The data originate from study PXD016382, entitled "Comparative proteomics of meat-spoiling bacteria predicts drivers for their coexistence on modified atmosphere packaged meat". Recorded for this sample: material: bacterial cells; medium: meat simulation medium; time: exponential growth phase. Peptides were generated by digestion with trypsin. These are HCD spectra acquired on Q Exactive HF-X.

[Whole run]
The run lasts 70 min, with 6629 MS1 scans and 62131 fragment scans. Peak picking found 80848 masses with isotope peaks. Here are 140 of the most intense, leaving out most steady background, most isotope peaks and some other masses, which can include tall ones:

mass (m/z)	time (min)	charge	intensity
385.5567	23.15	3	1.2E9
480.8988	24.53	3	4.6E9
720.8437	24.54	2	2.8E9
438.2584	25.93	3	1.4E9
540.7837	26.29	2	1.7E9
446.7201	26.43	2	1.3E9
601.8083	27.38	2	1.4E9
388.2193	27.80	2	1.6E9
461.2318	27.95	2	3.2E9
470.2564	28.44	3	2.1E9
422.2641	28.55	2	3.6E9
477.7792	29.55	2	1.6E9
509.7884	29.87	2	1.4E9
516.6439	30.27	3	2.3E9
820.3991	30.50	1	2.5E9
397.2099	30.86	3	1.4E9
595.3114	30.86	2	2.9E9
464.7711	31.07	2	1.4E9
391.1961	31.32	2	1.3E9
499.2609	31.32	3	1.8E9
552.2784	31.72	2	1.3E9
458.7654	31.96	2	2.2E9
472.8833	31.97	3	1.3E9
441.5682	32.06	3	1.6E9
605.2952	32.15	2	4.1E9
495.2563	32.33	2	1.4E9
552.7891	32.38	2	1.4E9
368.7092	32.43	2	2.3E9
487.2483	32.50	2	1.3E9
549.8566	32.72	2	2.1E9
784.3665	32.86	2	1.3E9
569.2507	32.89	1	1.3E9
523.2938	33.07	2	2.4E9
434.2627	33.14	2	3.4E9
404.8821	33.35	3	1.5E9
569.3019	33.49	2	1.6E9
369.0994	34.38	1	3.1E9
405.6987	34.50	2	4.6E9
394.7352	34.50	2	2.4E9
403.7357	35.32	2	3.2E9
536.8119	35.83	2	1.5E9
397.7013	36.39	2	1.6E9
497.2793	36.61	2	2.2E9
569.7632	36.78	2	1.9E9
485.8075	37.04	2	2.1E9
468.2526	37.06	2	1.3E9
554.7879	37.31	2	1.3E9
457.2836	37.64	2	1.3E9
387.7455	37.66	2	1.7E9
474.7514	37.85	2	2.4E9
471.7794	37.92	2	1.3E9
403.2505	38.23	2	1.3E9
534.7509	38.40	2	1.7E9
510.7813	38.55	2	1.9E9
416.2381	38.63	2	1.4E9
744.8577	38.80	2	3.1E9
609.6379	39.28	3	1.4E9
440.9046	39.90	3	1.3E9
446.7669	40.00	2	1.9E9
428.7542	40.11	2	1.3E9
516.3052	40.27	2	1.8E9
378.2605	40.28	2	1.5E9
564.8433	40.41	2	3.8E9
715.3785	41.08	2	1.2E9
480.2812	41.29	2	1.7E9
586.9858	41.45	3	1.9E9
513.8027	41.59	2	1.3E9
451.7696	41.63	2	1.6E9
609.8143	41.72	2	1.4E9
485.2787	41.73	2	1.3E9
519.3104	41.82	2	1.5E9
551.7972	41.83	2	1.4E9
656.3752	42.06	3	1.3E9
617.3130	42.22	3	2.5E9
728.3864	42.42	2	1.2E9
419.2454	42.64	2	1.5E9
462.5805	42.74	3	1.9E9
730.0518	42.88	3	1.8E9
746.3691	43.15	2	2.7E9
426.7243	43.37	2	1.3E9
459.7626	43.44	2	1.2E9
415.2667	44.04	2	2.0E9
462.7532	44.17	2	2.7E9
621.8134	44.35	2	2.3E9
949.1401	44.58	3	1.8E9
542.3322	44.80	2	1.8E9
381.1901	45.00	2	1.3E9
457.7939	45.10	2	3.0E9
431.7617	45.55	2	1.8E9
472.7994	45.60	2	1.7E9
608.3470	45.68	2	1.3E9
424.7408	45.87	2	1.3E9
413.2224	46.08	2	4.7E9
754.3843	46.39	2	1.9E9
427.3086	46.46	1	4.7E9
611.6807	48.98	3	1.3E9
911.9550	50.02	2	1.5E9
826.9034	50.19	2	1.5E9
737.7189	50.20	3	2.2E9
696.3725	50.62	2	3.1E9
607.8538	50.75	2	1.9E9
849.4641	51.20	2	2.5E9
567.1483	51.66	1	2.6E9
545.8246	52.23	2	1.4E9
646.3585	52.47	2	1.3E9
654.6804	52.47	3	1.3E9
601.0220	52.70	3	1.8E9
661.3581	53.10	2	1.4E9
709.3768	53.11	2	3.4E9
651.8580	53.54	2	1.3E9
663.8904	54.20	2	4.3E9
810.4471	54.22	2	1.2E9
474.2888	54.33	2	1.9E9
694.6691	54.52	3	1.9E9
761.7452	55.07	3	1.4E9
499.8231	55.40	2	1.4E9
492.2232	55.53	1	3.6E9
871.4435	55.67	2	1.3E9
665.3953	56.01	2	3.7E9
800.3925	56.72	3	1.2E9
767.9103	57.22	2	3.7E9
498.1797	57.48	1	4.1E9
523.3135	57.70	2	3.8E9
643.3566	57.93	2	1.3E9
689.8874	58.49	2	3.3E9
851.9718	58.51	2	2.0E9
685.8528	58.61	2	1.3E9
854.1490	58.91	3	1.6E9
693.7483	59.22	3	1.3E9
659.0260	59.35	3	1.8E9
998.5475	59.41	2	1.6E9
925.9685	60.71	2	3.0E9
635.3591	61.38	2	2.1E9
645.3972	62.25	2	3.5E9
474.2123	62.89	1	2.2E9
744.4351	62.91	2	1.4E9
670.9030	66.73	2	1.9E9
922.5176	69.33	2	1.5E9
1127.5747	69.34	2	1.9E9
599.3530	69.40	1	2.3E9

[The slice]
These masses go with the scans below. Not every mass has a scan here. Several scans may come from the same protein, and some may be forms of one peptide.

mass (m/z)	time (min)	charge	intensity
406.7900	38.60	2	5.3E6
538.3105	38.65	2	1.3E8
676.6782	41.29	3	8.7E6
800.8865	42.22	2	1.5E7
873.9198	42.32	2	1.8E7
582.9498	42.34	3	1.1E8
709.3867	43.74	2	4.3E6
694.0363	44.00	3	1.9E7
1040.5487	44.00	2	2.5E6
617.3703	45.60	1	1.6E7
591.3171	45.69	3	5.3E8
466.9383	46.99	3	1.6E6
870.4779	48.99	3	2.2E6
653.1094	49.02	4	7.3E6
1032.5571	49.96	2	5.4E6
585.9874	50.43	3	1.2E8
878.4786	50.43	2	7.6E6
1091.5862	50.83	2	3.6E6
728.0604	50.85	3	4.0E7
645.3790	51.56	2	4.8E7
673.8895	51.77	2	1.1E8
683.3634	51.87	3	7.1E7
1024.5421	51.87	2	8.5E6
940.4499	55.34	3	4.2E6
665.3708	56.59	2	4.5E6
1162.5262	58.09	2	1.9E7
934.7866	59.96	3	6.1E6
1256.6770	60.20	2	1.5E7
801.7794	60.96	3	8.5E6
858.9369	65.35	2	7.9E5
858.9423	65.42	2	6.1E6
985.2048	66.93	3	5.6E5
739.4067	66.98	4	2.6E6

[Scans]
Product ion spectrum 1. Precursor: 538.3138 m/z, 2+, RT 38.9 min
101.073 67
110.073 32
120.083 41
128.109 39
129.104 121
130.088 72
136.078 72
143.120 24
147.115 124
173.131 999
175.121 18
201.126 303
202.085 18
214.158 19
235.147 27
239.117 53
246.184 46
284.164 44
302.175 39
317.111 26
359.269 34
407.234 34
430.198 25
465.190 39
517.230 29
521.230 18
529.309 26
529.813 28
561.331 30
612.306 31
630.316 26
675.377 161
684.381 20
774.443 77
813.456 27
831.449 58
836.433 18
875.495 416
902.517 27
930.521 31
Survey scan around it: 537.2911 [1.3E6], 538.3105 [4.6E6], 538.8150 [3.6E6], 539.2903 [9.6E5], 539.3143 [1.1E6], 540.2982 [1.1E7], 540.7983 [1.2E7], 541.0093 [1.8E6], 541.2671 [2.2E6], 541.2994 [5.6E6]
Sequence: TVTVNSDLVK, probability 90%
Protein: Phosphoglucomutase (RAK27_08770, A0AAW9K4Y3)
Peaks accounted for: [(147.115, "y1 +K"), (246.184, "y2 +V"), (359.269, "y3 +L"), (561.331, "y5 +SD"), (675.377, "y6 +N"), (774.443, "y7 +V"), (875.495, "y8 +T"), (201.126, "b2 +TV"), (302.175, "b3 +T"), (129.104, "y1-18"), (130.088, "y1-17"), (284.164, "b3-18"), (173.131, "a2"), (529.309, "precursor-18^2"), (202.085, "internal NS"), (317.111, "internal NSD"), (430.198, "internal NSDL"), (529.813, "precursor-18^2 M+1")]

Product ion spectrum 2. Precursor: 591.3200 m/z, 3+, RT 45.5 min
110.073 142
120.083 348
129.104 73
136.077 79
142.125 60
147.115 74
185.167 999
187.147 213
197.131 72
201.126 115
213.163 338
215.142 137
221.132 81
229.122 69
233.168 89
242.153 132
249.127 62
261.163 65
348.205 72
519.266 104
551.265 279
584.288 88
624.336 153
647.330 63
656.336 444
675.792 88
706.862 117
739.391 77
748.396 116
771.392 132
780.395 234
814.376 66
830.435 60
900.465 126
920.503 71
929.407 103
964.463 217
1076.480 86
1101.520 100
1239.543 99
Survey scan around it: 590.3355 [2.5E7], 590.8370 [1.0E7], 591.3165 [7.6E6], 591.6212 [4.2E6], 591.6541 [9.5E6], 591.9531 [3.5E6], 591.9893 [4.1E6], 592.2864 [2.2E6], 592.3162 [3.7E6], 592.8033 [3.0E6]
Sequence: LVFTPLHGTGQM[Oxidation]LGER, probability 90%
Protein: Phosphoglucomutase (RAK27_08770, A0AAW9K4Y3)
Peaks accounted for: [(964.463, "y9"), (1101.520, "y10 +H"), (551.265, "y10^2"), (656.336, "y12^2 +PL"), (706.862, "y13^2 +T"), (780.395, "y14^2 +F"), (213.163, "b2 +LV"), (900.465, "y9-64"), (519.266, "y10-64^2"), (624.336, "y12-64^2"), (647.330, "y12-18^2"), (748.396, "y14-64^2"), (771.392, "y14-18^2"), (185.167, "a2"), (221.132, "internal FT-28"), (249.127, "internal FT"), (348.205, "internal PLH"), (110.073, "H immonium"), (120.083, "F immonium")]

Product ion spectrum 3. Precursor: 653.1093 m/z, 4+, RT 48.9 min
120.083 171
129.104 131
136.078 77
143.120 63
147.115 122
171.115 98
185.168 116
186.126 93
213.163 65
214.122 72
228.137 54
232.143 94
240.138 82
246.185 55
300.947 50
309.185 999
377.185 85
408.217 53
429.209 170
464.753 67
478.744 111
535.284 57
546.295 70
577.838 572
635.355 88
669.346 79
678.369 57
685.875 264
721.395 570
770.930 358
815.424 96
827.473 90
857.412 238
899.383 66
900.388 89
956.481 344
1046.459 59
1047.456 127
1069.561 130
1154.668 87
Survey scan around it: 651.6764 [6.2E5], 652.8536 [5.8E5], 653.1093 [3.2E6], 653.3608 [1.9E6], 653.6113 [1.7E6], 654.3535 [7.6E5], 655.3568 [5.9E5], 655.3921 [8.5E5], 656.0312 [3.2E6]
Sequence: LGEKENADVLVATDPDADRLGIAVK, probability 90%
Protein: Phosphoglucomutase (RAK27_08770, A0AAW9K4Y3)
Peaks accounted for: [(147.115, "y1 +K"), (246.185, "y2 +V"), (1154.668, "y11"), (577.838, "y11^2"), (635.355, "y12^2 +D"), (685.875, "y13^2 +T"), (721.395, "y14^2 +A"), (770.930, "y15^2 +V"), (827.473, "y16^2 +L"), (171.115, "b2 +LG"), (857.412, "b8"), (429.209, "b8^2"), (956.481, "b9 +V"), (478.744, "b9^2"), (1069.561, "b10 +L"), (535.284, "b10^2"), (129.104, "y1-18"), (143.120, "a2"), (185.168, "internal VL-28"), (213.163, "internal VL")]

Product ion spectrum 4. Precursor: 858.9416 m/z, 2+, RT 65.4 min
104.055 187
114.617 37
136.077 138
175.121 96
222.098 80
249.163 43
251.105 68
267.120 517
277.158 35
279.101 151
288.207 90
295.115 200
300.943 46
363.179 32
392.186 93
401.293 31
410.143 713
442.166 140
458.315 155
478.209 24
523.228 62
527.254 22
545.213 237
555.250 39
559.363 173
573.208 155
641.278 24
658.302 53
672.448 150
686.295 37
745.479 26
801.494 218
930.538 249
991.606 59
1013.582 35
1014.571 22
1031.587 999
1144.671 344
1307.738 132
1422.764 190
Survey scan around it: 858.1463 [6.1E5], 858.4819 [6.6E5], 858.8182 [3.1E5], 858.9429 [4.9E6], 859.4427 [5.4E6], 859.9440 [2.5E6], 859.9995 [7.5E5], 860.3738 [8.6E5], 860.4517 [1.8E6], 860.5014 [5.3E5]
Sequence: MYDYITEELTGILR, probability 99%
Protein: S-formylglutathione hydrolase (fghA, A0AAW9K2T2)
Peaks accounted for: [(175.121, "y1 +R"), (288.207, "y2 +L"), (401.293, "y3 +I"), (458.315, "y4 +G"), (559.363, "y5 +T"), (672.448, "y6 +L"), (801.494, "y7 +E"), (930.538, "y8 +E"), (1031.587, "y9 +T"), (1144.671, "y10 +I"), (1307.738, "y11 +Y"), (1422.764, "y12 +D"), (295.115, "b2 +MY"), (410.143, "b3 +D"), (573.208, "b4 +Y"), (686.295, "b5 +I"), (1013.582, "y9-18"), (267.120, "a2"), (545.213, "a4"), (658.302, "a5"), (249.163, "internal YI-28"), (251.105, "internal YD-28"), (277.158, "internal YI"), (279.101, "internal YD"), (392.186, "internal DYI"), (442.166, "internal YDY"), (555.250, "internal YDYI"), (104.055, "M immonium"), (136.077, "Y immonium")]

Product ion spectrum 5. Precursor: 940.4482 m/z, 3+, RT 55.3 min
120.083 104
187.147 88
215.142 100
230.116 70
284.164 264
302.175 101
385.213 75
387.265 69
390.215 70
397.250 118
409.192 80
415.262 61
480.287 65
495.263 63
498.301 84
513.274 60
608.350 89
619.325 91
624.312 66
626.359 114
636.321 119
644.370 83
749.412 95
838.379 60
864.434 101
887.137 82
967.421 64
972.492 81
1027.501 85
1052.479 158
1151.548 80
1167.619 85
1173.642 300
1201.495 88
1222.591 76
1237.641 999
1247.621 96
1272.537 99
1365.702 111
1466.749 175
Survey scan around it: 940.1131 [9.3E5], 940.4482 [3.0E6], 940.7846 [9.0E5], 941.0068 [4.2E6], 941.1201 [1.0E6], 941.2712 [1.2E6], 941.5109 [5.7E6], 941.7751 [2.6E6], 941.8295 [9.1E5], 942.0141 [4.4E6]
Sequence: FREEAPIEFAGISVASM[Oxidation]EDFDASQR as its M+1 isotope, probability 90%
Protein: Phosphoglucomutase (RAK27_08770, A0AAW9K4Y3)
Peaks accounted for: [(390.215, "y3 +SQR"), (838.379, "y7"), (967.421, "y8 +E"), (1201.495, "y10 +SM[Oxidation]"), (1272.537, "y11 +A"), (972.492, "b8"), (1247.621, "b11 +FAG"), (624.312, "b11^2"), (120.083, "F immonium")]

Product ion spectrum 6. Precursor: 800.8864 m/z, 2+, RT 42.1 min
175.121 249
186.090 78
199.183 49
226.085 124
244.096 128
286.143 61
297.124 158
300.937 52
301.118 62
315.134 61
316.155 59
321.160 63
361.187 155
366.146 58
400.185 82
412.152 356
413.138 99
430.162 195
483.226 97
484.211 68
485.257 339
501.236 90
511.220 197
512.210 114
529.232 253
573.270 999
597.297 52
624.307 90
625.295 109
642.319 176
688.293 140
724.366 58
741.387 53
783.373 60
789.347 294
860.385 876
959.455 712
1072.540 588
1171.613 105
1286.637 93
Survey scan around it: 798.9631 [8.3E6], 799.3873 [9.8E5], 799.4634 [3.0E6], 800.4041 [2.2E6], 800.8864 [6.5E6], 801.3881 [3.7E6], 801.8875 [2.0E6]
Sequence: ENADVLVATDPDADR, probability 99%
Protein: Phosphoglucomutase (RAK27_08770, A0AAW9K4Y3)
Peaks accounted for: [(175.121, "y1 +R"), (361.187, "y3 +AD"), (573.270, "y5 +PD"), (688.293, "y6 +D"), (789.347, "y7 +T"), (860.385, "y8 +A"), (959.455, "y9 +V"), (1072.540, "y10 +L"), (1171.613, "y11 +V"), (1286.637, "y12 +D"), (244.096, "b2 +EN"), (315.134, "b3 +A"), (430.162, "b4 +D"), (529.232, "b5 +V"), (642.319, "b6 +L"), (741.387, "b7 +V"), (226.085, "b2-18"), (297.124, "b3-18"), (412.152, "b4-18"), (413.138, "b4-17"), (511.220, "b5-18"), (512.210, "b5-17"), (624.307, "b6-18"), (625.295, "b6-17"), (724.366, "b7-17"), (501.236, "a5"), (186.090, "internal NA"), (286.143, "internal ADV"), (301.118, "internal NAD"), (400.185, "internal NADV")]

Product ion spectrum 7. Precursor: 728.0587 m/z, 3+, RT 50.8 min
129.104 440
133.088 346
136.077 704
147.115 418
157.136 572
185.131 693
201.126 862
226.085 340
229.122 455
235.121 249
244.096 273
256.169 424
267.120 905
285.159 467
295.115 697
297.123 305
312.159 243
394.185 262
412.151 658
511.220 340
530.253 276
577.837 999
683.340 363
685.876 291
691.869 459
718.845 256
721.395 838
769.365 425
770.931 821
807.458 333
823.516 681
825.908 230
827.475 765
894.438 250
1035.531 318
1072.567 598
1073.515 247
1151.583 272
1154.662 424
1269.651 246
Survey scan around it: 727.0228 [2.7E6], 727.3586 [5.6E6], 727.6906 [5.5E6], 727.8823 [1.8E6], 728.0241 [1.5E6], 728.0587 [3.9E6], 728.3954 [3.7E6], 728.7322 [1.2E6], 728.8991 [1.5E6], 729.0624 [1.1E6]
Compared with scan 3, the neutral mass is about 427.25 Da lighter. Recurring here: that scan's y1, y11, y11^2, y13^2, y14^2, y15^2 and y16^2.
Sequence: ENADVLVATDPDADRLGIAVK, probability 90%
Protein: Phosphoglucomutase (RAK27_08770, A0AAW9K4Y3)
Peaks accounted for: [(147.115, "y1 +K"), (1154.662, "y11"), (577.837, "y11^2"), (685.876, "y13^2 +TD"), (721.395, "y14^2 +A"), (770.931, "y15^2 +V"), (827.475, "y16^2 +L"), (244.096, "b2 +EN"), (129.104, "y1-18"), (226.085, "b2-18"), (297.123, "b3-18"), (412.151, "b4-18"), (511.220, "b5-18")]

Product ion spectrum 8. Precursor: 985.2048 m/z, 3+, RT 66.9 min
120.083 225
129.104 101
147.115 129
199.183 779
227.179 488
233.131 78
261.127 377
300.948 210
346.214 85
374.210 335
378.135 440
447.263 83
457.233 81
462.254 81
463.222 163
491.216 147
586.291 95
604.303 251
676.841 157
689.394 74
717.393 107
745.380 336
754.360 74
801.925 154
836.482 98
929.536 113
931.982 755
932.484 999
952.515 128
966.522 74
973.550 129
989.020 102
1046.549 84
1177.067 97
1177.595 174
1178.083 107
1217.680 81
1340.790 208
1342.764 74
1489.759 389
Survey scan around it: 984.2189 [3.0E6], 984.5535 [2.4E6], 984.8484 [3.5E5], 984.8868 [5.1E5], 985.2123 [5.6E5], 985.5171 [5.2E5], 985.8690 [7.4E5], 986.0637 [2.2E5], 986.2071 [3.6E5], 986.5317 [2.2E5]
Sequence: VPAGHYEVLSGNQIASLMLHYLLTAQK, probability 90%
Protein: Phosphoglucomutase (RAK27_08770, A0AAW9K4Y3)
Peaks accounted for: [(147.115, "y1 +K"), (346.214, "y3 +AQ"), (447.263, "y4 +T"), (836.482, "y7 +YLL"), (973.550, "y8 +H"), (1217.680, "y10 +ML"), (462.254, "b5"), (754.360, "b7 +YE"), (966.522, "b9 +VL"), (676.841, "b13^2"), (129.104, "y1-18"), (604.303, "b12-17^2")]

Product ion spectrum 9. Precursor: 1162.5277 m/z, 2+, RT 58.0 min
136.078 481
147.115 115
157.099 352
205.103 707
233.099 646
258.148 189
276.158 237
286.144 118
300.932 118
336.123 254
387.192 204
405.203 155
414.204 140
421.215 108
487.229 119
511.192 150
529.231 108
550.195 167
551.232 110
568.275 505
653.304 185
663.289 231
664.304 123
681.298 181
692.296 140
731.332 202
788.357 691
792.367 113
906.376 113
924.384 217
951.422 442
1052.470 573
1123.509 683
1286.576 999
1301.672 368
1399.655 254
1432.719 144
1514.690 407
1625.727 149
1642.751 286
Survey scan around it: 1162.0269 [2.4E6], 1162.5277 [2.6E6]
Sequence: TMYDGLQDIYATYGYYEEK as its M+1 isotope, probability 99%
Protein: Phosphoglucomutase (RAK27_08770, A0AAW9K4Y3)
Peaks accounted for: [(147.115, "y1 +K"), (276.158, "y2 +E"), (405.203, "y3 +E"), (731.332, "y5 +YY"), (788.357, "y6 +G"), (951.422, "y7 +Y"), (1052.470, "y8 +T"), (1123.509, "y9 +A"), (1286.576, "y10 +Y"), (1399.655, "y11 +I"), (1514.690, "y12 +D"), (1642.751, "y13 +Q"), (233.099, "b2 +TM"), (511.192, "b4 +YD"), (681.298, "b6 +GL"), (924.384, "b8 +QD"), (258.148, "y2-18"), (387.192, "y3-18"), (1625.727, "y13-17"), (663.289, "b6-18"), (906.376, "b8-18"), (205.103, "a2"), (653.304, "a6"), (286.144, "internal DGL"), (336.123, "internal YDG"), (414.204, "internal DGLQ"), (136.078, "Y immonium")]

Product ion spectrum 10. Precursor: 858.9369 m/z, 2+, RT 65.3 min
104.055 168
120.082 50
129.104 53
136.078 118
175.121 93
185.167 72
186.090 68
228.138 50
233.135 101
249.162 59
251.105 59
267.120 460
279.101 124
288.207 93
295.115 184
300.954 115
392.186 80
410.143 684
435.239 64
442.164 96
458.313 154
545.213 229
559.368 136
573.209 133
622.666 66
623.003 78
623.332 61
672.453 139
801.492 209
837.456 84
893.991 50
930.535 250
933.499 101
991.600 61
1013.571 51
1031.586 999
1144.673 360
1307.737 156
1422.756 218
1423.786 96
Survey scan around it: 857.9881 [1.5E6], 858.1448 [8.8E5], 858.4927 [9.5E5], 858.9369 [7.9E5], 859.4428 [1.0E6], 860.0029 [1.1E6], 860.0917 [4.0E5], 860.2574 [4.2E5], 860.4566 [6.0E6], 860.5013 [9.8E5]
The same precursor as scan 4 and at about the same time. Shared peaks include scan 4's y5, y6, y7, y8, y9, y10, y11 and y12.
Sequence: MYDYITEELTGILR, probability 90%
Protein: S-formylglutathione hydrolase (fghA, A0AAW9K2T2)
Peaks accounted for: [(175.121, "y1 +R"), (288.207, "y2 +L"), (458.313, "y4 +GI"), (559.368, "y5 +T"), (672.453, "y6 +L"), (801.492, "y7 +E"), (930.535, "y8 +E"), (1031.586, "y9 +T"), (1144.673, "y10 +I"), (1307.737, "y11 +Y"), (1422.756, "y12 +D"), (295.115, "b2 +MY"), (410.143, "b3 +D"), (573.209, "b4 +Y"), (1013.571, "y9-18"), (267.120, "a2"), (545.213, "a4"), (251.105, "internal YD-28"), (279.101, "internal YD"), (392.186, "internal DYI"), (442.164, "internal YDY"), (104.055, "M immonium"), (136.078, "Y immonium")]

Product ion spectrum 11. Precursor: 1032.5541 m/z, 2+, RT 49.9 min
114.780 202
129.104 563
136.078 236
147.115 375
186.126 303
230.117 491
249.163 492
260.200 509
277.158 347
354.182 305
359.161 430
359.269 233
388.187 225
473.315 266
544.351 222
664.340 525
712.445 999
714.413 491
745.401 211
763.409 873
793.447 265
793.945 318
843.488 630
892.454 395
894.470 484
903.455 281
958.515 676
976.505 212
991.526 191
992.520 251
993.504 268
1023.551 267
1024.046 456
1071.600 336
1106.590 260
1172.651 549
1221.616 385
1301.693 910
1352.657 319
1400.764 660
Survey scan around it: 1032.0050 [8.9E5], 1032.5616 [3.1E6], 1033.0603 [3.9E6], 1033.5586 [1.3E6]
Sequence: IYSDGKVETIDMPAANVLK, probability 99%
Protein: Phosphoglucomutase (RAK27_08770, A0AAW9K4Y3)
Peaks accounted for: [(147.115, "y1 +K"), (260.200, "y2 +L"), (359.269, "y3 +V"), (473.315, "y4 +N"), (544.351, "y5 +A"), (712.445, "y7 +PA"), (843.488, "y8 +M"), (958.515, "y9 +D"), (1071.600, "y10 +I"), (1172.651, "y11 +T"), (1301.693, "y12 +E"), (1400.764, "y13 +V"), (793.447, "y15^2 +GK"), (894.470, "y17^2 +SD"), (277.158, "b2 +IY"), (664.340, "b6"), (763.409, "b7 +V"), (892.454, "b8 +E"), (993.504, "b9 +T"), (1106.590, "b10 +I"), (1221.616, "b11 +D"), (1352.657, "b12 +M"), (129.104, "y1-18"), (745.401, "b7-18"), (249.163, "a2"), (1023.551, "precursor-18^2"), (1024.046, "precursor-17^2"), (186.126, "internal GK"), (354.182, "internal PAAN"), (388.187, "internal SDGK"), (136.078, "Y immonium"), (793.945, "y15^2 M+1")]

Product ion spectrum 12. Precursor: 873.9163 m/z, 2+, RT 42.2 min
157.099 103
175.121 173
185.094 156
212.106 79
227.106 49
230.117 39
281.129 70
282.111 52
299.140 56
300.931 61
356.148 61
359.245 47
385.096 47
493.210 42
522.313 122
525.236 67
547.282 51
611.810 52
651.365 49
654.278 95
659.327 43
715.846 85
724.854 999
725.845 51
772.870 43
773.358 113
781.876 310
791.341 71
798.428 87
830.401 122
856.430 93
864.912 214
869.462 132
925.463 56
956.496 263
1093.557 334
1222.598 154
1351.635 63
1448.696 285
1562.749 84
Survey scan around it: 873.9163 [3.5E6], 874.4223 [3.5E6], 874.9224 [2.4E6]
Sequence: SPNPEEHSAFEYAIR, probability 99%
Protein: Phosphoglucomutase (RAK27_08770, A0AAW9K4Y3)
Peaks accounted for: [(175.121, "y1 +R"), (359.245, "y3 +AI"), (522.313, "y4 +Y"), (798.428, "y6 +FE"), (869.462, "y7 +A"), (956.496, "y8 +S"), (1093.557, "y9 +H"), (547.282, "y9^2"), (1222.598, "y10 +E"), (611.810, "y10^2"), (1351.635, "y11 +E"), (1448.696, "y12 +P"), (724.854, "y12^2"), (1562.749, "y13 +N"), (781.876, "y13^2"), (830.401, "y14^2 +P"), (185.094, "b2 +SP"), (299.140, "b3 +N"), (525.236, "b5 +PE"), (654.278, "b6 +E"), (791.341, "b7 +H"), (715.846, "y12-18^2"), (772.870, "y13-18^2"), (773.358, "y13-17^2"), (281.129, "b3-18"), (282.111, "b3-17"), (157.099, "a2"), (864.912, "precursor-18^2"), (212.106, "internal PN"), (227.106, "internal PE"), (356.148, "internal PEE"), (493.210, "internal PEEH")]

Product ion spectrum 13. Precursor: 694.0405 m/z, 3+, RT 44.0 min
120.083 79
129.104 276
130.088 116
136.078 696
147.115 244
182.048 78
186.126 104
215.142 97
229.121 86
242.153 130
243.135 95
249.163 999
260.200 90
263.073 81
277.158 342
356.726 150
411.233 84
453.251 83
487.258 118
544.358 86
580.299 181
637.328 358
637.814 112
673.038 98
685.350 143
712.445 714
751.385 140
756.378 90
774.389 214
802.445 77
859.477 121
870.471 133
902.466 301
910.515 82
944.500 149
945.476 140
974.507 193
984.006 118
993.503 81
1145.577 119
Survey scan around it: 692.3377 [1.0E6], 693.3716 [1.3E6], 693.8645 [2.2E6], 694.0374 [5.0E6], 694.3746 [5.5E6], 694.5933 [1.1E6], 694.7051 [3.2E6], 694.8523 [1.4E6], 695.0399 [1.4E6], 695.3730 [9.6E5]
Relative to scan 11, the neutral mass is about 16.01 Da heavier. The peaks in common include that scan's b2, b9, y1, y2, y5 and y7. Shifted by that mass, divided by the ion's charge: scan 11's y8 to 859.477, y9 to 974.507, y17^2 to 902.466.
Sequence: IYSDGKVETIDM[Oxidation]PAANVLK, probability 90%
Protein: Phosphoglucomutase (RAK27_08770, A0AAW9K4Y3)
Peaks accounted for: [(147.115, "y1 +K"), (260.200, "y2 +L"), (544.358, "y5 +ANV"), (712.445, "y7 +PA"), (356.726, "y7^2"), (859.477, "y8 +M[Oxidation]"), (974.507, "y9 +D"), (902.466, "y17^2"), (984.006, "y18^2 +Y"), (277.158, "b2 +IY"), (993.503, "b9"), (129.104, "y1-18"), (130.088, "y1-17"), (910.515, "y9-64"), (870.471, "y17-64^2"), (249.163, "a2"), (186.126, "internal GK"), (215.142, "internal TI"), (229.121, "internal VE"), (263.073, "internal DM[Oxidation]"), (453.251, "internal PAANV"), (136.078, "Y immonium")]

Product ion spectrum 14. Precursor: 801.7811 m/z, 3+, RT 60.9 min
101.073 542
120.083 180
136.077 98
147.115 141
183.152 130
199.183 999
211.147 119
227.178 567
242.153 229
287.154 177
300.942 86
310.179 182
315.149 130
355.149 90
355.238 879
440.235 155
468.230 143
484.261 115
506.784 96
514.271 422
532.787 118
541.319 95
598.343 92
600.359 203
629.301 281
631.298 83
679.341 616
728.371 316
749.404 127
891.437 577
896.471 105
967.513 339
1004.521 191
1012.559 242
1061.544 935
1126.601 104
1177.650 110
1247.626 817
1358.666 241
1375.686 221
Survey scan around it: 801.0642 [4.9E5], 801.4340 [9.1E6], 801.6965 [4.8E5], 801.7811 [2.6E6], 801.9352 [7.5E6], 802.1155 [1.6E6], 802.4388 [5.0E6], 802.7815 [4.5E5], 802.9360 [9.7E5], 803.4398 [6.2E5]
Sequence: RFSSISAFAPIVNPSEVPWGIK as its M+1 isotope, probability 90%
Protein: S-formylglutathione hydrolase (fghA, A0AAW9K2T2)
Peaks accounted for: [(147.115, "y1 +K"), (600.359, "y5"), (1012.559, "y9"), (506.784, "y9^2"), (1126.601, "y10 +N"), (749.404, "b7"), (896.471, "b8 +F"), (967.513, "b9 +A"), (484.261, "b9^2"), (532.787, "b10^2 +P"), (1177.650, "b11 +I"), (287.154, "b2-17"), (120.083, "F immonium")]

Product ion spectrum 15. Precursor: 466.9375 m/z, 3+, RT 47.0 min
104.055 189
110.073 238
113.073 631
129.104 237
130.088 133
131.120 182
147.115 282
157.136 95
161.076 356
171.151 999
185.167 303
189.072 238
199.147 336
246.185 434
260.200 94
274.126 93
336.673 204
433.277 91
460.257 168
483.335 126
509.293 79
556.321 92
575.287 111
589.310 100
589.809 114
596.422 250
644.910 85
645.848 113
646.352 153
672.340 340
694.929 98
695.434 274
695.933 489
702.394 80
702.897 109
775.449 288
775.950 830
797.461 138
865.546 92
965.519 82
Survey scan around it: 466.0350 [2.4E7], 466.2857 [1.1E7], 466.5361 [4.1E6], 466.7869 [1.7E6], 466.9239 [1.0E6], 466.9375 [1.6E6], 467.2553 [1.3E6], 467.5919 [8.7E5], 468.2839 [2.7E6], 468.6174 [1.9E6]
Sequence: KGLALIMPDTSPR, probability 90%
Protein: S-formylglutathione hydrolase (fghA, A0AAW9K2T2)
Peaks accounted for: [(460.257, "y4"), (575.287, "y5 +D"), (672.340, "y6 +P"), (336.673, "y6^2"), (483.335, "b5"), (596.422, "b6 +I"), (104.055, "M immonium")]

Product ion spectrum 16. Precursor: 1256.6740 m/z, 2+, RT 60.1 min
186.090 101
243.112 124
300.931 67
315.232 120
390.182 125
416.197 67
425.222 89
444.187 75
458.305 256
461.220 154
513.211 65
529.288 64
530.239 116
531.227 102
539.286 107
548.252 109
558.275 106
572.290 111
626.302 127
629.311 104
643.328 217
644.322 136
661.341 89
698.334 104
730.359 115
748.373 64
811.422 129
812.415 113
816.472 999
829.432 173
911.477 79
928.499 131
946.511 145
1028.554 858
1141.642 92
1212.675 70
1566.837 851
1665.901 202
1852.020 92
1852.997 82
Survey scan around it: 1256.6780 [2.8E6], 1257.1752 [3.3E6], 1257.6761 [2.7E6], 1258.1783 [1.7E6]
Sequence: NAGFASISVVPEQAIPDPNFPTIK, probability 99%
Protein: Phosphoglucomutase (RAK27_08770, A0AAW9K4Y3)
Peaks accounted for: [(458.305, "y4"), (816.472, "y7 +PNF"), (1028.554, "y9 +PD"), (1141.642, "y10 +I"), (1212.675, "y11 +A"), (1566.837, "y14 +PEQ"), (1665.901, "y15 +V"), (1852.020, "y17 +SV"), (186.090, "b2 +NA"), (243.112, "b3 +G"), (390.182, "b4 +F"), (461.220, "b5 +A"), (548.252, "b6 +S"), (661.341, "b7 +I"), (748.373, "b8 +S"), (946.511, "b10 +VV"), (530.239, "b6-18"), (531.227, "b6-17"), (643.328, "b7-18"), (730.359, "b8-18"), (829.432, "b9-18"), (928.499, "b10-18"), (539.286, "internal PEQAI")]

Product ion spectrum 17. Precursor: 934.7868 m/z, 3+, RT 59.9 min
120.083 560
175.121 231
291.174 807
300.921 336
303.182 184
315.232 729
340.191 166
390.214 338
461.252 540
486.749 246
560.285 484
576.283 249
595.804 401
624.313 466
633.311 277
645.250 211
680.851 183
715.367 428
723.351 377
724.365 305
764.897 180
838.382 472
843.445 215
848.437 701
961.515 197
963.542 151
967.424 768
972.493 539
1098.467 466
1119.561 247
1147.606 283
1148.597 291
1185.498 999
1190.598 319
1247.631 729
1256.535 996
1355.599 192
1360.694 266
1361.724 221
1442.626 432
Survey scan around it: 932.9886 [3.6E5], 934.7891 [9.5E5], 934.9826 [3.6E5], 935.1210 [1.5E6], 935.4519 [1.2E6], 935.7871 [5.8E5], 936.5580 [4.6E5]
Sequence: FREEAPIEFAGISVASMEDFDASQR, probability 99%
Protein: Phosphoglucomutase (RAK27_08770, A0AAW9K4Y3)
Peaks accounted for: [(175.121, "y1 +R"), (303.182, "y2 +Q"), (390.214, "y3 +S"), (461.252, "y4 +A"), (576.283, "y5 +D"), (723.351, "y6 +F"), (838.382, "y7 +D"), (967.424, "y8 +E"), (1098.467, "y9 +M"), (1185.498, "y10 +S"), (1256.535, "y11 +A"), (1355.599, "y12 +V"), (1442.626, "y13 +S"), (633.311, "b5"), (843.445, "b7 +PI"), (972.493, "b8 +E"), (486.749, "b8^2"), (1119.561, "b9 +F"), (560.285, "b9^2"), (1190.598, "b10 +A"), (595.804, "b10^2"), (1247.631, "b11 +G"), (624.313, "b11^2"), (1360.694, "b12 +I"), (680.851, "b12^2"), (724.365, "b13^2 +S"), (715.367, "b13-18^2"), (764.897, "b14-18^2"), (340.191, "internal PIE"), (120.083, "F immonium")]

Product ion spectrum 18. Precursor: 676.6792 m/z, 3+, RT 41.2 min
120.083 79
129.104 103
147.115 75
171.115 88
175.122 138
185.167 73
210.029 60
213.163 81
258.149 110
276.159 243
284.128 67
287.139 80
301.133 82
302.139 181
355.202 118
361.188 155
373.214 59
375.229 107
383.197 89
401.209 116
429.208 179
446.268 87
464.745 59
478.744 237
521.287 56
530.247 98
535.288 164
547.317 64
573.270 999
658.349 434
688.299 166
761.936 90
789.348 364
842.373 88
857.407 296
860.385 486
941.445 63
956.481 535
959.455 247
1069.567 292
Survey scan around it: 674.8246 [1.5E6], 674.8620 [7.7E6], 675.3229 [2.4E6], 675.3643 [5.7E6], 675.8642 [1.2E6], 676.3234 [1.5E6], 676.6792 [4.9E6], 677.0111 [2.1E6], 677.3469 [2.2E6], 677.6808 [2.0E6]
Against scan 6, this peptide measures about 427.26 Da heavier. Recurring here: scan 6's y1, y3, y5, y6, y7, y8 and y9. Moved by the same mass: scan 6's b4 to 857.407 (b8 here), b5 to 956.481 (b9 here), b6 to 1069.567 (b10 here).
Sequence: LGEKENADVLVATDPDADR, probability 99%
Protein: Phosphoglucomutase (RAK27_08770, A0AAW9K4Y3)
Peaks accounted for: [(175.122, "y1 +R"), (361.188, "y3 +AD"), (573.270, "y5 +PD"), (287.139, "y5^2"), (688.299, "y6 +D"), (789.348, "y7 +T"), (860.385, "y8 +A"), (959.455, "y9 +V"), (171.115, "b2 +LG"), (857.407, "b8"), (429.208, "b8^2"), (956.481, "b9 +V"), (478.744, "b9^2"), (1069.567, "b10 +L"), (535.288, "b10^2"), (842.373, "y8-18"), (941.445, "y9-18"), (185.167, "internal VL-28"), (213.163, "internal VL"), (258.149, "internal EK"), (284.128, "internal PDA")]

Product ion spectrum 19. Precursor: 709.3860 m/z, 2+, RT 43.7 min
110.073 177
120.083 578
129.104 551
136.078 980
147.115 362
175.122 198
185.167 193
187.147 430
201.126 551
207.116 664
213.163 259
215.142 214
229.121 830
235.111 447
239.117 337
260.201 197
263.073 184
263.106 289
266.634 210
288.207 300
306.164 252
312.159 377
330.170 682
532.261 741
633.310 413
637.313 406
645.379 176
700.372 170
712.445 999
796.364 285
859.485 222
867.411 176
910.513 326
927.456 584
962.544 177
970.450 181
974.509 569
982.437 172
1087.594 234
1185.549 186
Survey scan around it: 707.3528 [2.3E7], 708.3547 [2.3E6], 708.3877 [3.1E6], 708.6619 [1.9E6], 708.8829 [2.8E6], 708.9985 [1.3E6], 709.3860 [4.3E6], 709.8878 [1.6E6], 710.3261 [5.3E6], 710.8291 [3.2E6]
Sequence: VETIDM[Oxidation]PAANVLK as its M+1 isotope, probability 99%
Protein: Phosphoglucomutase (RAK27_08770, A0AAW9K4Y3)
Peaks accounted for: [(147.115, "y1 +K"), (260.201, "y2 +L"), (712.445, "y7"), (859.485, "y8 +M[Oxidation]"), (974.509, "y9 +D"), (1087.594, "y10 +I"), (229.121, "b2 +VE"), (330.170, "b3 +T"), (129.104, "y1-18"), (910.513, "y9-64"), (312.159, "b3-18"), (201.126, "a2"), (700.372, "precursor-17^2")]

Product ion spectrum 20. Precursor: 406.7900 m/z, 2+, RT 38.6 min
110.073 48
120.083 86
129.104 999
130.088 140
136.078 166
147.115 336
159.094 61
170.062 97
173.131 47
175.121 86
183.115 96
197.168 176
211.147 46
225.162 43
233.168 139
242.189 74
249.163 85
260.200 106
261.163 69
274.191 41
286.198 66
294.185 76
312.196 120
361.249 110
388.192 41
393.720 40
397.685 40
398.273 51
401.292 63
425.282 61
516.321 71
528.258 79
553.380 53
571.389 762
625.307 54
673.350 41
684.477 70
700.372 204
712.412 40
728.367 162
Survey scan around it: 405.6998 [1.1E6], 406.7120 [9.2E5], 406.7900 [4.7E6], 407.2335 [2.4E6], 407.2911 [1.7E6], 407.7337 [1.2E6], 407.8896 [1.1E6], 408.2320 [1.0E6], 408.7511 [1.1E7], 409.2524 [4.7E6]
Sequence: KIPLTLK, probability 95%
Protein: S-formylglutathione hydrolase (fghA, A0AAW9K2T2)
Peaks accounted for: [(147.115, "y1 +K"), (260.200, "y2 +L"), (361.249, "y3 +T"), (571.389, "y5 +PL"), (286.198, "y5^2"), (684.477, "y6 +I"), (242.189, "b2 +KI"), (553.380, "b5 +PLT"), (129.104, "y1-18"), (130.088, "y1-17"), (225.162, "b2-17"), (398.273, "precursor-17^2"), (294.185, "internal PLT-18"), (312.196, "internal PLT"), (425.282, "internal IPLT")]

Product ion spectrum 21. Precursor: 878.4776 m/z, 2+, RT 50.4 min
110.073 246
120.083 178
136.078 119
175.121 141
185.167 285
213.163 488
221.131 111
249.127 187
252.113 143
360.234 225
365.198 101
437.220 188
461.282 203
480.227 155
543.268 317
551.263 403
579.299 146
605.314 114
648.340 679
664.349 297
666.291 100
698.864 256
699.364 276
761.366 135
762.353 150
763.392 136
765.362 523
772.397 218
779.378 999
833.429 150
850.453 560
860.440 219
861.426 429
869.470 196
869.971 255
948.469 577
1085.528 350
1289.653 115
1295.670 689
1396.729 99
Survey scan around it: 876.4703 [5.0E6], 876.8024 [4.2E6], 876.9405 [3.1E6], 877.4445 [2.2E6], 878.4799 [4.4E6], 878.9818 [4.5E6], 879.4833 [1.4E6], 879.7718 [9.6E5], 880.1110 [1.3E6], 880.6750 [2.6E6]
Against scan 2, this peptide measures about 16.00 Da lighter. The peaks in common include scan 2's b2. Moved by the same mass, divided by the ion's charge: that scan's y9 to 948.469, y10 to 1085.528, y10^2 to 543.268, y12^2 to 648.340, y13^2 to 698.864.
Sequence: LVFTPLHGTGQMLGER, probability 90%
Protein: Phosphoglucomutase (RAK27_08770, A0AAW9K4Y3)
Peaks accounted for: [(175.121, "y1 +R"), (605.314, "y5"), (948.469, "y9"), (1085.528, "y10 +H"), (543.268, "y10^2"), (1295.670, "y12 +PL"), (648.340, "y12^2"), (1396.729, "y13 +T"), (698.864, "y13^2"), (772.397, "y14^2 +F"), (213.163, "b2 +LV"), (360.234, "b3 +F"), (461.282, "b4 +T"), (437.220, "y8-18^2"), (763.392, "y14-18^2"), (185.167, "a2"), (869.470, "precursor-18^2"), (869.971, "precursor-17^2"), (221.131, "internal FT-28"), (249.127, "internal FT"), (110.073, "H immonium"), (120.083, "F immonium"), (699.364, "y13^2 M+1")]

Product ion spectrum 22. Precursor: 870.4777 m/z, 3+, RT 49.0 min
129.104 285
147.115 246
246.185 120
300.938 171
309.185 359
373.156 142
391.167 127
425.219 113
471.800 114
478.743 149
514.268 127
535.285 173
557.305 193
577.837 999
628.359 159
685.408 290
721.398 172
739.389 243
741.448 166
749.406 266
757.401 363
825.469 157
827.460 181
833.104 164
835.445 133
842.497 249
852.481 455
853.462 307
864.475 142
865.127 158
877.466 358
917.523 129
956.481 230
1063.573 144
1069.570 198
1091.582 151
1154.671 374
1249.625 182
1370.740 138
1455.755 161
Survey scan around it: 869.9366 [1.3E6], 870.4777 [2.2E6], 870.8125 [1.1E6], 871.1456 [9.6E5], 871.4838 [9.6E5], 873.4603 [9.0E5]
Same neutral mass as scan 3, at another charge and at about the same time. Shared peaks include that scan's b10, b10^2, y1, y2, y11, y11^2, y14^2 and y16^2.
Sequence: LGEKENADVLVATDPDADRLGIAVK, probability 90%
Protein: Phosphoglucomutase (RAK27_08770, A0AAW9K4Y3)
Peaks accounted for: [(147.115, "y1 +K"), (246.185, "y2 +V"), (471.800, "y9^2"), (1154.671, "y11 +PD"), (577.837, "y11^2"), (1370.740, "y13 +TD"), (721.398, "y14^2 +A"), (827.460, "y16^2 +LV"), (1091.582, "y21^2"), (557.305, "b5"), (956.481, "b9"), (478.743, "b9^2"), (1069.570, "b10 +L"), (535.285, "b10^2"), (1455.755, "b14"), (129.104, "y1-18"), (864.475, "precursor-18^3")]
Probable co-eluting peptide: EFNVDASVGAPQVSYR/2 at m/z 869.94, with b3 391.167, y3 425.219, y6 749.406, y8 877.466, y10 1063.573

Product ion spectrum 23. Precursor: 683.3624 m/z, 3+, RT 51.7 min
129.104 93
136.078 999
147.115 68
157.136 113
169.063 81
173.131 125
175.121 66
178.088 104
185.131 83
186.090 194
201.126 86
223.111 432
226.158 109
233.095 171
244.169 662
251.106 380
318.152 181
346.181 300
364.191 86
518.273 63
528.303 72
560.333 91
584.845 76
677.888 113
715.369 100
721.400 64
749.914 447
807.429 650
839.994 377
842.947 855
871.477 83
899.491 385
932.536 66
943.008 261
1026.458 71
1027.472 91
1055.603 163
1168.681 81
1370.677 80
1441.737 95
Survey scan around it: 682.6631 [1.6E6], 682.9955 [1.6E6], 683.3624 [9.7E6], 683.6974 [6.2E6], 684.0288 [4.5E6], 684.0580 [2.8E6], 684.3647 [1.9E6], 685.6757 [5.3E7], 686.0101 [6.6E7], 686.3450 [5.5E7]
Sequence: YSLADGSWIAIRPSGTEPK, probability 99%
Protein: Phosphoglucomutase (RAK27_08770, A0AAW9K4Y3)
Peaks accounted for: [(147.115, "y1 +K"), (244.169, "y2 +P"), (715.369, "y7"), (871.477, "y8 +R"), (1055.603, "y10 +AI"), (528.303, "y10^2"), (1168.681, "y11 +I"), (584.845, "y11^2"), (677.888, "y12^2 +W"), (721.400, "y13^2 +S"), (749.914, "y14^2 +G"), (807.429, "y15^2 +D"), (842.947, "y16^2 +A"), (899.491, "y17^2 +L"), (943.008, "y18^2 +S"), (251.106, "b2 +YS"), (364.191, "b3 +L"), (129.104, "y1-18"), (226.158, "y2-18"), (233.095, "b2-18"), (346.181, "b3-18"), (223.111, "a2"), (157.136, "internal LA-28"), (173.131, "internal SL-28"), (185.131, "internal LA"), (201.126, "internal SL"), (136.078, "Y immonium")]

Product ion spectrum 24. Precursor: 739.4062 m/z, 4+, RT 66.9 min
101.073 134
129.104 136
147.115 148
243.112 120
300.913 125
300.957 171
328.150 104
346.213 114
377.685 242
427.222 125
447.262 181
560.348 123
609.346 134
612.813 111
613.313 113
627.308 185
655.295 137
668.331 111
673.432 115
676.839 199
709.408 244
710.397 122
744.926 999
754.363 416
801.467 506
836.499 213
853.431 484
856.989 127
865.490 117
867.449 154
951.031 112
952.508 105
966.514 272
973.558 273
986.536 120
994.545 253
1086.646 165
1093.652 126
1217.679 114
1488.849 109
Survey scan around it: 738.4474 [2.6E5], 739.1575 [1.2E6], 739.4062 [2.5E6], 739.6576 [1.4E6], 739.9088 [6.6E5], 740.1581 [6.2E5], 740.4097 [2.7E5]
Sequence: VPAGHYEVLSGNQIASLMLHYLLTAQK as its M+1 isotope, probability 99%
Protein: Phosphoglucomutase (RAK27_08770, A0AAW9K4Y3)
Peaks accounted for: [(147.115, "y1 +K"), (346.213, "y3 +AQ"), (447.262, "y4 +T"), (560.348, "y5 +L"), (673.432, "y6 +L"), (836.499, "y7 +Y"), (973.558, "y8 +H"), (1086.646, "y9 +L"), (1217.679, "y10 +M"), (609.346, "y10^2"), (709.408, "y12^2 +SL"), (1488.849, "y13 +A"), (744.926, "y13^2"), (801.467, "y14^2 +I"), (865.490, "y15^2 +Q"), (951.031, "y17^2 +GN"), (994.545, "y18^2 +S"), (754.363, "b7"), (377.685, "b7^2"), (853.431, "b8 +V"), (427.222, "b8^2"), (966.514, "b9 +L"), (612.813, "b12^2 +SGN"), (676.839, "b13^2 +Q"), (129.104, "y1-18"), (856.989, "y15-17^2"), (668.331, "b13-17^2"), (243.112, "internal NQ"), (655.295, "internal PAGHYE"), (101.073, "Q immonium"), (613.313, "b12^2 M+1")]

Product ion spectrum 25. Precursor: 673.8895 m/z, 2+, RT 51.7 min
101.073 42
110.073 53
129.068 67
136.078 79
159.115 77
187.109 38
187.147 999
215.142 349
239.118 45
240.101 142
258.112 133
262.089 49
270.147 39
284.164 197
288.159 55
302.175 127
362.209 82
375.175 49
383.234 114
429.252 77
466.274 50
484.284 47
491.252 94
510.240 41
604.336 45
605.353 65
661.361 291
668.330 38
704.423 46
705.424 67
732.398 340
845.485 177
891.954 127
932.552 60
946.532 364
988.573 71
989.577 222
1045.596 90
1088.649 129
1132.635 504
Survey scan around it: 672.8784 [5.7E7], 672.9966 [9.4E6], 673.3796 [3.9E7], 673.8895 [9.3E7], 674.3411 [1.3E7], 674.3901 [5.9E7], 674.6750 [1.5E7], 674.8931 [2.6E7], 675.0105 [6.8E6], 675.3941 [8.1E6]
Sequence: TISVTLAGIEGSAK, probability 99%
Protein: Phosphoglucomutase (RAK27_08770, A0AAW9K4Y3)
Peaks accounted for: [(362.209, "y4"), (491.252, "y5 +E"), (604.336, "y6 +I"), (661.361, "y7 +G"), (732.398, "y8 +A"), (845.485, "y9 +L"), (946.532, "y10 +T"), (1045.596, "y11 +V"), (1132.635, "y12 +S"), (215.142, "b2 +TI"), (302.175, "b3 +S"), (288.159, "y3-17"), (284.164, "b3-18"), (383.234, "b4-18"), (484.284, "b5-18"), (187.147, "a2"), (101.073, "internal AG-28"), (129.068, "internal AG"), (159.115, "internal SV-28"), (187.109, "internal SV")]

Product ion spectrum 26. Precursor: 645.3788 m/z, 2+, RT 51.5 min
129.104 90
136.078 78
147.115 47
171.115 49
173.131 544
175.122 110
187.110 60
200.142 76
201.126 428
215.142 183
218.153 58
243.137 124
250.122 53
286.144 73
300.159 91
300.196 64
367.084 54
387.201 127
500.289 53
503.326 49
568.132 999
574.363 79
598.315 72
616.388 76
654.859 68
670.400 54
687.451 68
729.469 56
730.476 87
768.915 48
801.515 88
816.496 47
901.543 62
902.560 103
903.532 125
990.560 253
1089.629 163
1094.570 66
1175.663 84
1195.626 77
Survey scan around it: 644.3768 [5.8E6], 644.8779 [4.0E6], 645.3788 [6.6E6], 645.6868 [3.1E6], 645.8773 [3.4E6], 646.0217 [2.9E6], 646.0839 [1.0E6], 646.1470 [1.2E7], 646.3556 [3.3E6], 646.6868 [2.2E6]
Sequence: SIVSSELATAIAK, probability 99%
Protein: Phosphoglucomutase (RAK27_08770, A0AAW9K4Y3)
Peaks accounted for: [(147.115, "y1 +K"), (218.153, "y2 +A"), (503.326, "y5 +TAI"), (574.363, "y6 +A"), (687.451, "y7 +L"), (816.496, "y8 +E"), (903.532, "y9 +S"), (990.560, "y10 +S"), (1089.629, "y11 +V"), (201.126, "b2 +SI"), (300.196, "b3 +V"), (129.104, "y1-18"), (200.142, "y2-18"), (173.131, "a2")]
Probable co-eluting peptide: IEGVEVLTGTEHGIIPDR/3 at m/z 645.69, with y1 175.122, b2 243.137, b3 300.159, y4 500.289, y6 670.400, y10 1094.570, y11 1195.626

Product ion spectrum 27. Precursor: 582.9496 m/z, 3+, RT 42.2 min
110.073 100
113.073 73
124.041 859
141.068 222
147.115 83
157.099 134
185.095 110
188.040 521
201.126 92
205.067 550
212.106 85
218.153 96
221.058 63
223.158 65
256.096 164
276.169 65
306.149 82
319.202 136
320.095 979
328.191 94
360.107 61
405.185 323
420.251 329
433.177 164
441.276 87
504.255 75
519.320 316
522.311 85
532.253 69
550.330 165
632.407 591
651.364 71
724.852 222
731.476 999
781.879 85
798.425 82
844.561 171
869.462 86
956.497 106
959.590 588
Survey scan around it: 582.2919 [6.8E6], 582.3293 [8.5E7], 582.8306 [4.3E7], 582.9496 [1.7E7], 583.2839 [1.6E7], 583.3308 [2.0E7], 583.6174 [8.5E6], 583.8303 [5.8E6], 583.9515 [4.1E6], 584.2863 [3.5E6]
The same neutral mass as scan 12, at another charge and at about the same time. Shared peaks include scan 12's b2, y4, y6, y7, y8, y12^2 and y13^2.
Sequence: SPNPEEHSAFEYAIR, probability 90%
Protein: Phosphoglucomutase (RAK27_08770, A0AAW9K4Y3)
Peaks accounted for: [(522.311, "y4"), (798.425, "y6 +FE"), (869.462, "y7 +A"), (956.497, "y8 +S"), (724.852, "y12^2"), (781.879, "y13^2 +N"), (185.095, "b2 +SP"), (157.099, "a2"), (110.073, "H immonium")]
Probable co-eluting peptide: GM[Oxidation]DIVIVTTAK/2 at m/z 582.33, with y1 147.115, b2 205.067, y2 218.153, y3 319.202, b3 320.095, y4 420.251, y5 519.320, b5 532.253, y6 632.407, y7 731.476, y8 844.561, y9 959.590

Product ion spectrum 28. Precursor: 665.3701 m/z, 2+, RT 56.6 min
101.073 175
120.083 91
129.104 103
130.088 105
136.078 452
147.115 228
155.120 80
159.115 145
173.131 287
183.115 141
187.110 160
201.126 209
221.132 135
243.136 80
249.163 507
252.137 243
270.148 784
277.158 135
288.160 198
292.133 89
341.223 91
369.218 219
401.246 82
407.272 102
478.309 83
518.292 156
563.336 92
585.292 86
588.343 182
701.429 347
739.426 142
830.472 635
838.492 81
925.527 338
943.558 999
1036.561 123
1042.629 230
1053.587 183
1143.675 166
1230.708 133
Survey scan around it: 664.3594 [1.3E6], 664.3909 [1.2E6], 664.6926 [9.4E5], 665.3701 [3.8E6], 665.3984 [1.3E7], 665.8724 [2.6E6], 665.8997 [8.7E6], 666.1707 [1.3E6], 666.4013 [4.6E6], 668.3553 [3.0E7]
Sequence: none found

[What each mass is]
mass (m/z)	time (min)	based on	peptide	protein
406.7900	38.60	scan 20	KIPLTLK	fghA
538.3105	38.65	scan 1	TVTVNSDLVK	Phosphoglucomutase (A0AAW9K4Y3)
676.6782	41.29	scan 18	LGEKENADVLVATDPDADR	Phosphoglucomutase (A0AAW9K4Y3)
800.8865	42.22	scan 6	ENADVLVATDPDADR	Phosphoglucomutase (A0AAW9K4Y3)
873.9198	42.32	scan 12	SPNPEEHSAFEYAIR	Phosphoglucomutase (A0AAW9K4Y3)
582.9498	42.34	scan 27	SPNPEEHSAFEYAIR	Phosphoglucomutase (A0AAW9K4Y3)
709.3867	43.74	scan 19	VETIDM[Oxidation]PAANVLK as its M+1 isotope	Phosphoglucomutase (A0AAW9K4Y3)
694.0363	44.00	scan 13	IYSDGKVETIDM[Oxidation]PAANVLK	Phosphoglucomutase (A0AAW9K4Y3)
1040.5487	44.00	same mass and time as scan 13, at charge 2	IYSDGKVETIDM[Oxidation]PAANVLK	Phosphoglucomutase (A0AAW9K4Y3)
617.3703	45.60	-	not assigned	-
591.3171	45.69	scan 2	LVFTPLHGTGQM[Oxidation]LGER	Phosphoglucomutase (A0AAW9K4Y3)
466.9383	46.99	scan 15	KGLALIMPDTSPR	fghA
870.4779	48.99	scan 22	LGEKENADVLVATDPDADRLGIAVK	Phosphoglucomutase (A0AAW9K4Y3)
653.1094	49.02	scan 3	LGEKENADVLVATDPDADRLGIAVK	Phosphoglucomutase (A0AAW9K4Y3)
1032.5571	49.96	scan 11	IYSDGKVETIDMPAANVLK	Phosphoglucomutase (A0AAW9K4Y3)
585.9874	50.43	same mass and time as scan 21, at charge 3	LVFTPLHGTGQMLGER	Phosphoglucomutase (A0AAW9K4Y3)
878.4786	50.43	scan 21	LVFTPLHGTGQMLGER	Phosphoglucomutase (A0AAW9K4Y3)
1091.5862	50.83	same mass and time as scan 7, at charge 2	ENADVLVATDPDADRLGIAVK	Phosphoglucomutase (A0AAW9K4Y3)
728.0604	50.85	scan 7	ENADVLVATDPDADRLGIAVK	Phosphoglucomutase (A0AAW9K4Y3)
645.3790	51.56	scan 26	SIVSSELATAIAK	Phosphoglucomutase (A0AAW9K4Y3)
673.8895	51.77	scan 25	TISVTLAGIEGSAK	Phosphoglucomutase (A0AAW9K4Y3)
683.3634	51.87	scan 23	YSLADGSWIAIRPSGTEPK	Phosphoglucomutase (A0AAW9K4Y3)
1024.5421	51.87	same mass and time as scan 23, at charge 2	YSLADGSWIAIRPSGTEPK	Phosphoglucomutase (A0AAW9K4Y3)
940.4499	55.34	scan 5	FREEAPIEFAGISVASM[Oxidation]EDFDASQR as its M+1 isotope	Phosphoglucomutase (A0AAW9K4Y3)
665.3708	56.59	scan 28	not assigned	-
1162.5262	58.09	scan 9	TMYDGLQDIYATYGYYEEK as its M+1 isotope	Phosphoglucomutase (A0AAW9K4Y3)
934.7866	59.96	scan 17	FREEAPIEFAGISVASMEDFDASQR	Phosphoglucomutase (A0AAW9K4Y3)
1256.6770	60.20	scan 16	NAGFASISVVPEQAIPDPNFPTIK	Phosphoglucomutase (A0AAW9K4Y3)
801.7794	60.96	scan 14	RFSSISAFAPIVNPSEVPWGIK as its M+1 isotope	fghA
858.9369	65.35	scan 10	MYDYITEELTGILR	fghA
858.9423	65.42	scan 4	MYDYITEELTGILR	fghA
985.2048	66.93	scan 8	VPAGHYEVLSGNQIASLMLHYLLTAQK	Phosphoglucomutase (A0AAW9K4Y3)
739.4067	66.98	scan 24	VPAGHYEVLSGNQIASLMLHYLLTAQK as its M+1 isotope	Phosphoglucomutase (A0AAW9K4Y3)

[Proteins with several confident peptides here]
- Scans 1, 2, 3, 5, 6, 7, 8, 9, 11, 12, 13, 16, 17, 18, 19, 21, 22, 23, 24, 25, 26 and 27: 16 peptides of Phosphoglucomutase (RAK27_08770, A0AAW9K4Y3). These scans cover residues 217-226, 234-249, 253-343, 357-369, 441-473 and 481-543 of its 575 residues.
- Scans 4, 10, 14, 15 and 20: 4 peptides of S-formylglutathione hydrolase (fghA, A0AAW9K2T2). These scans cover residues 72-84, 117-130, 161-182 and 243-249 of its 278 residues.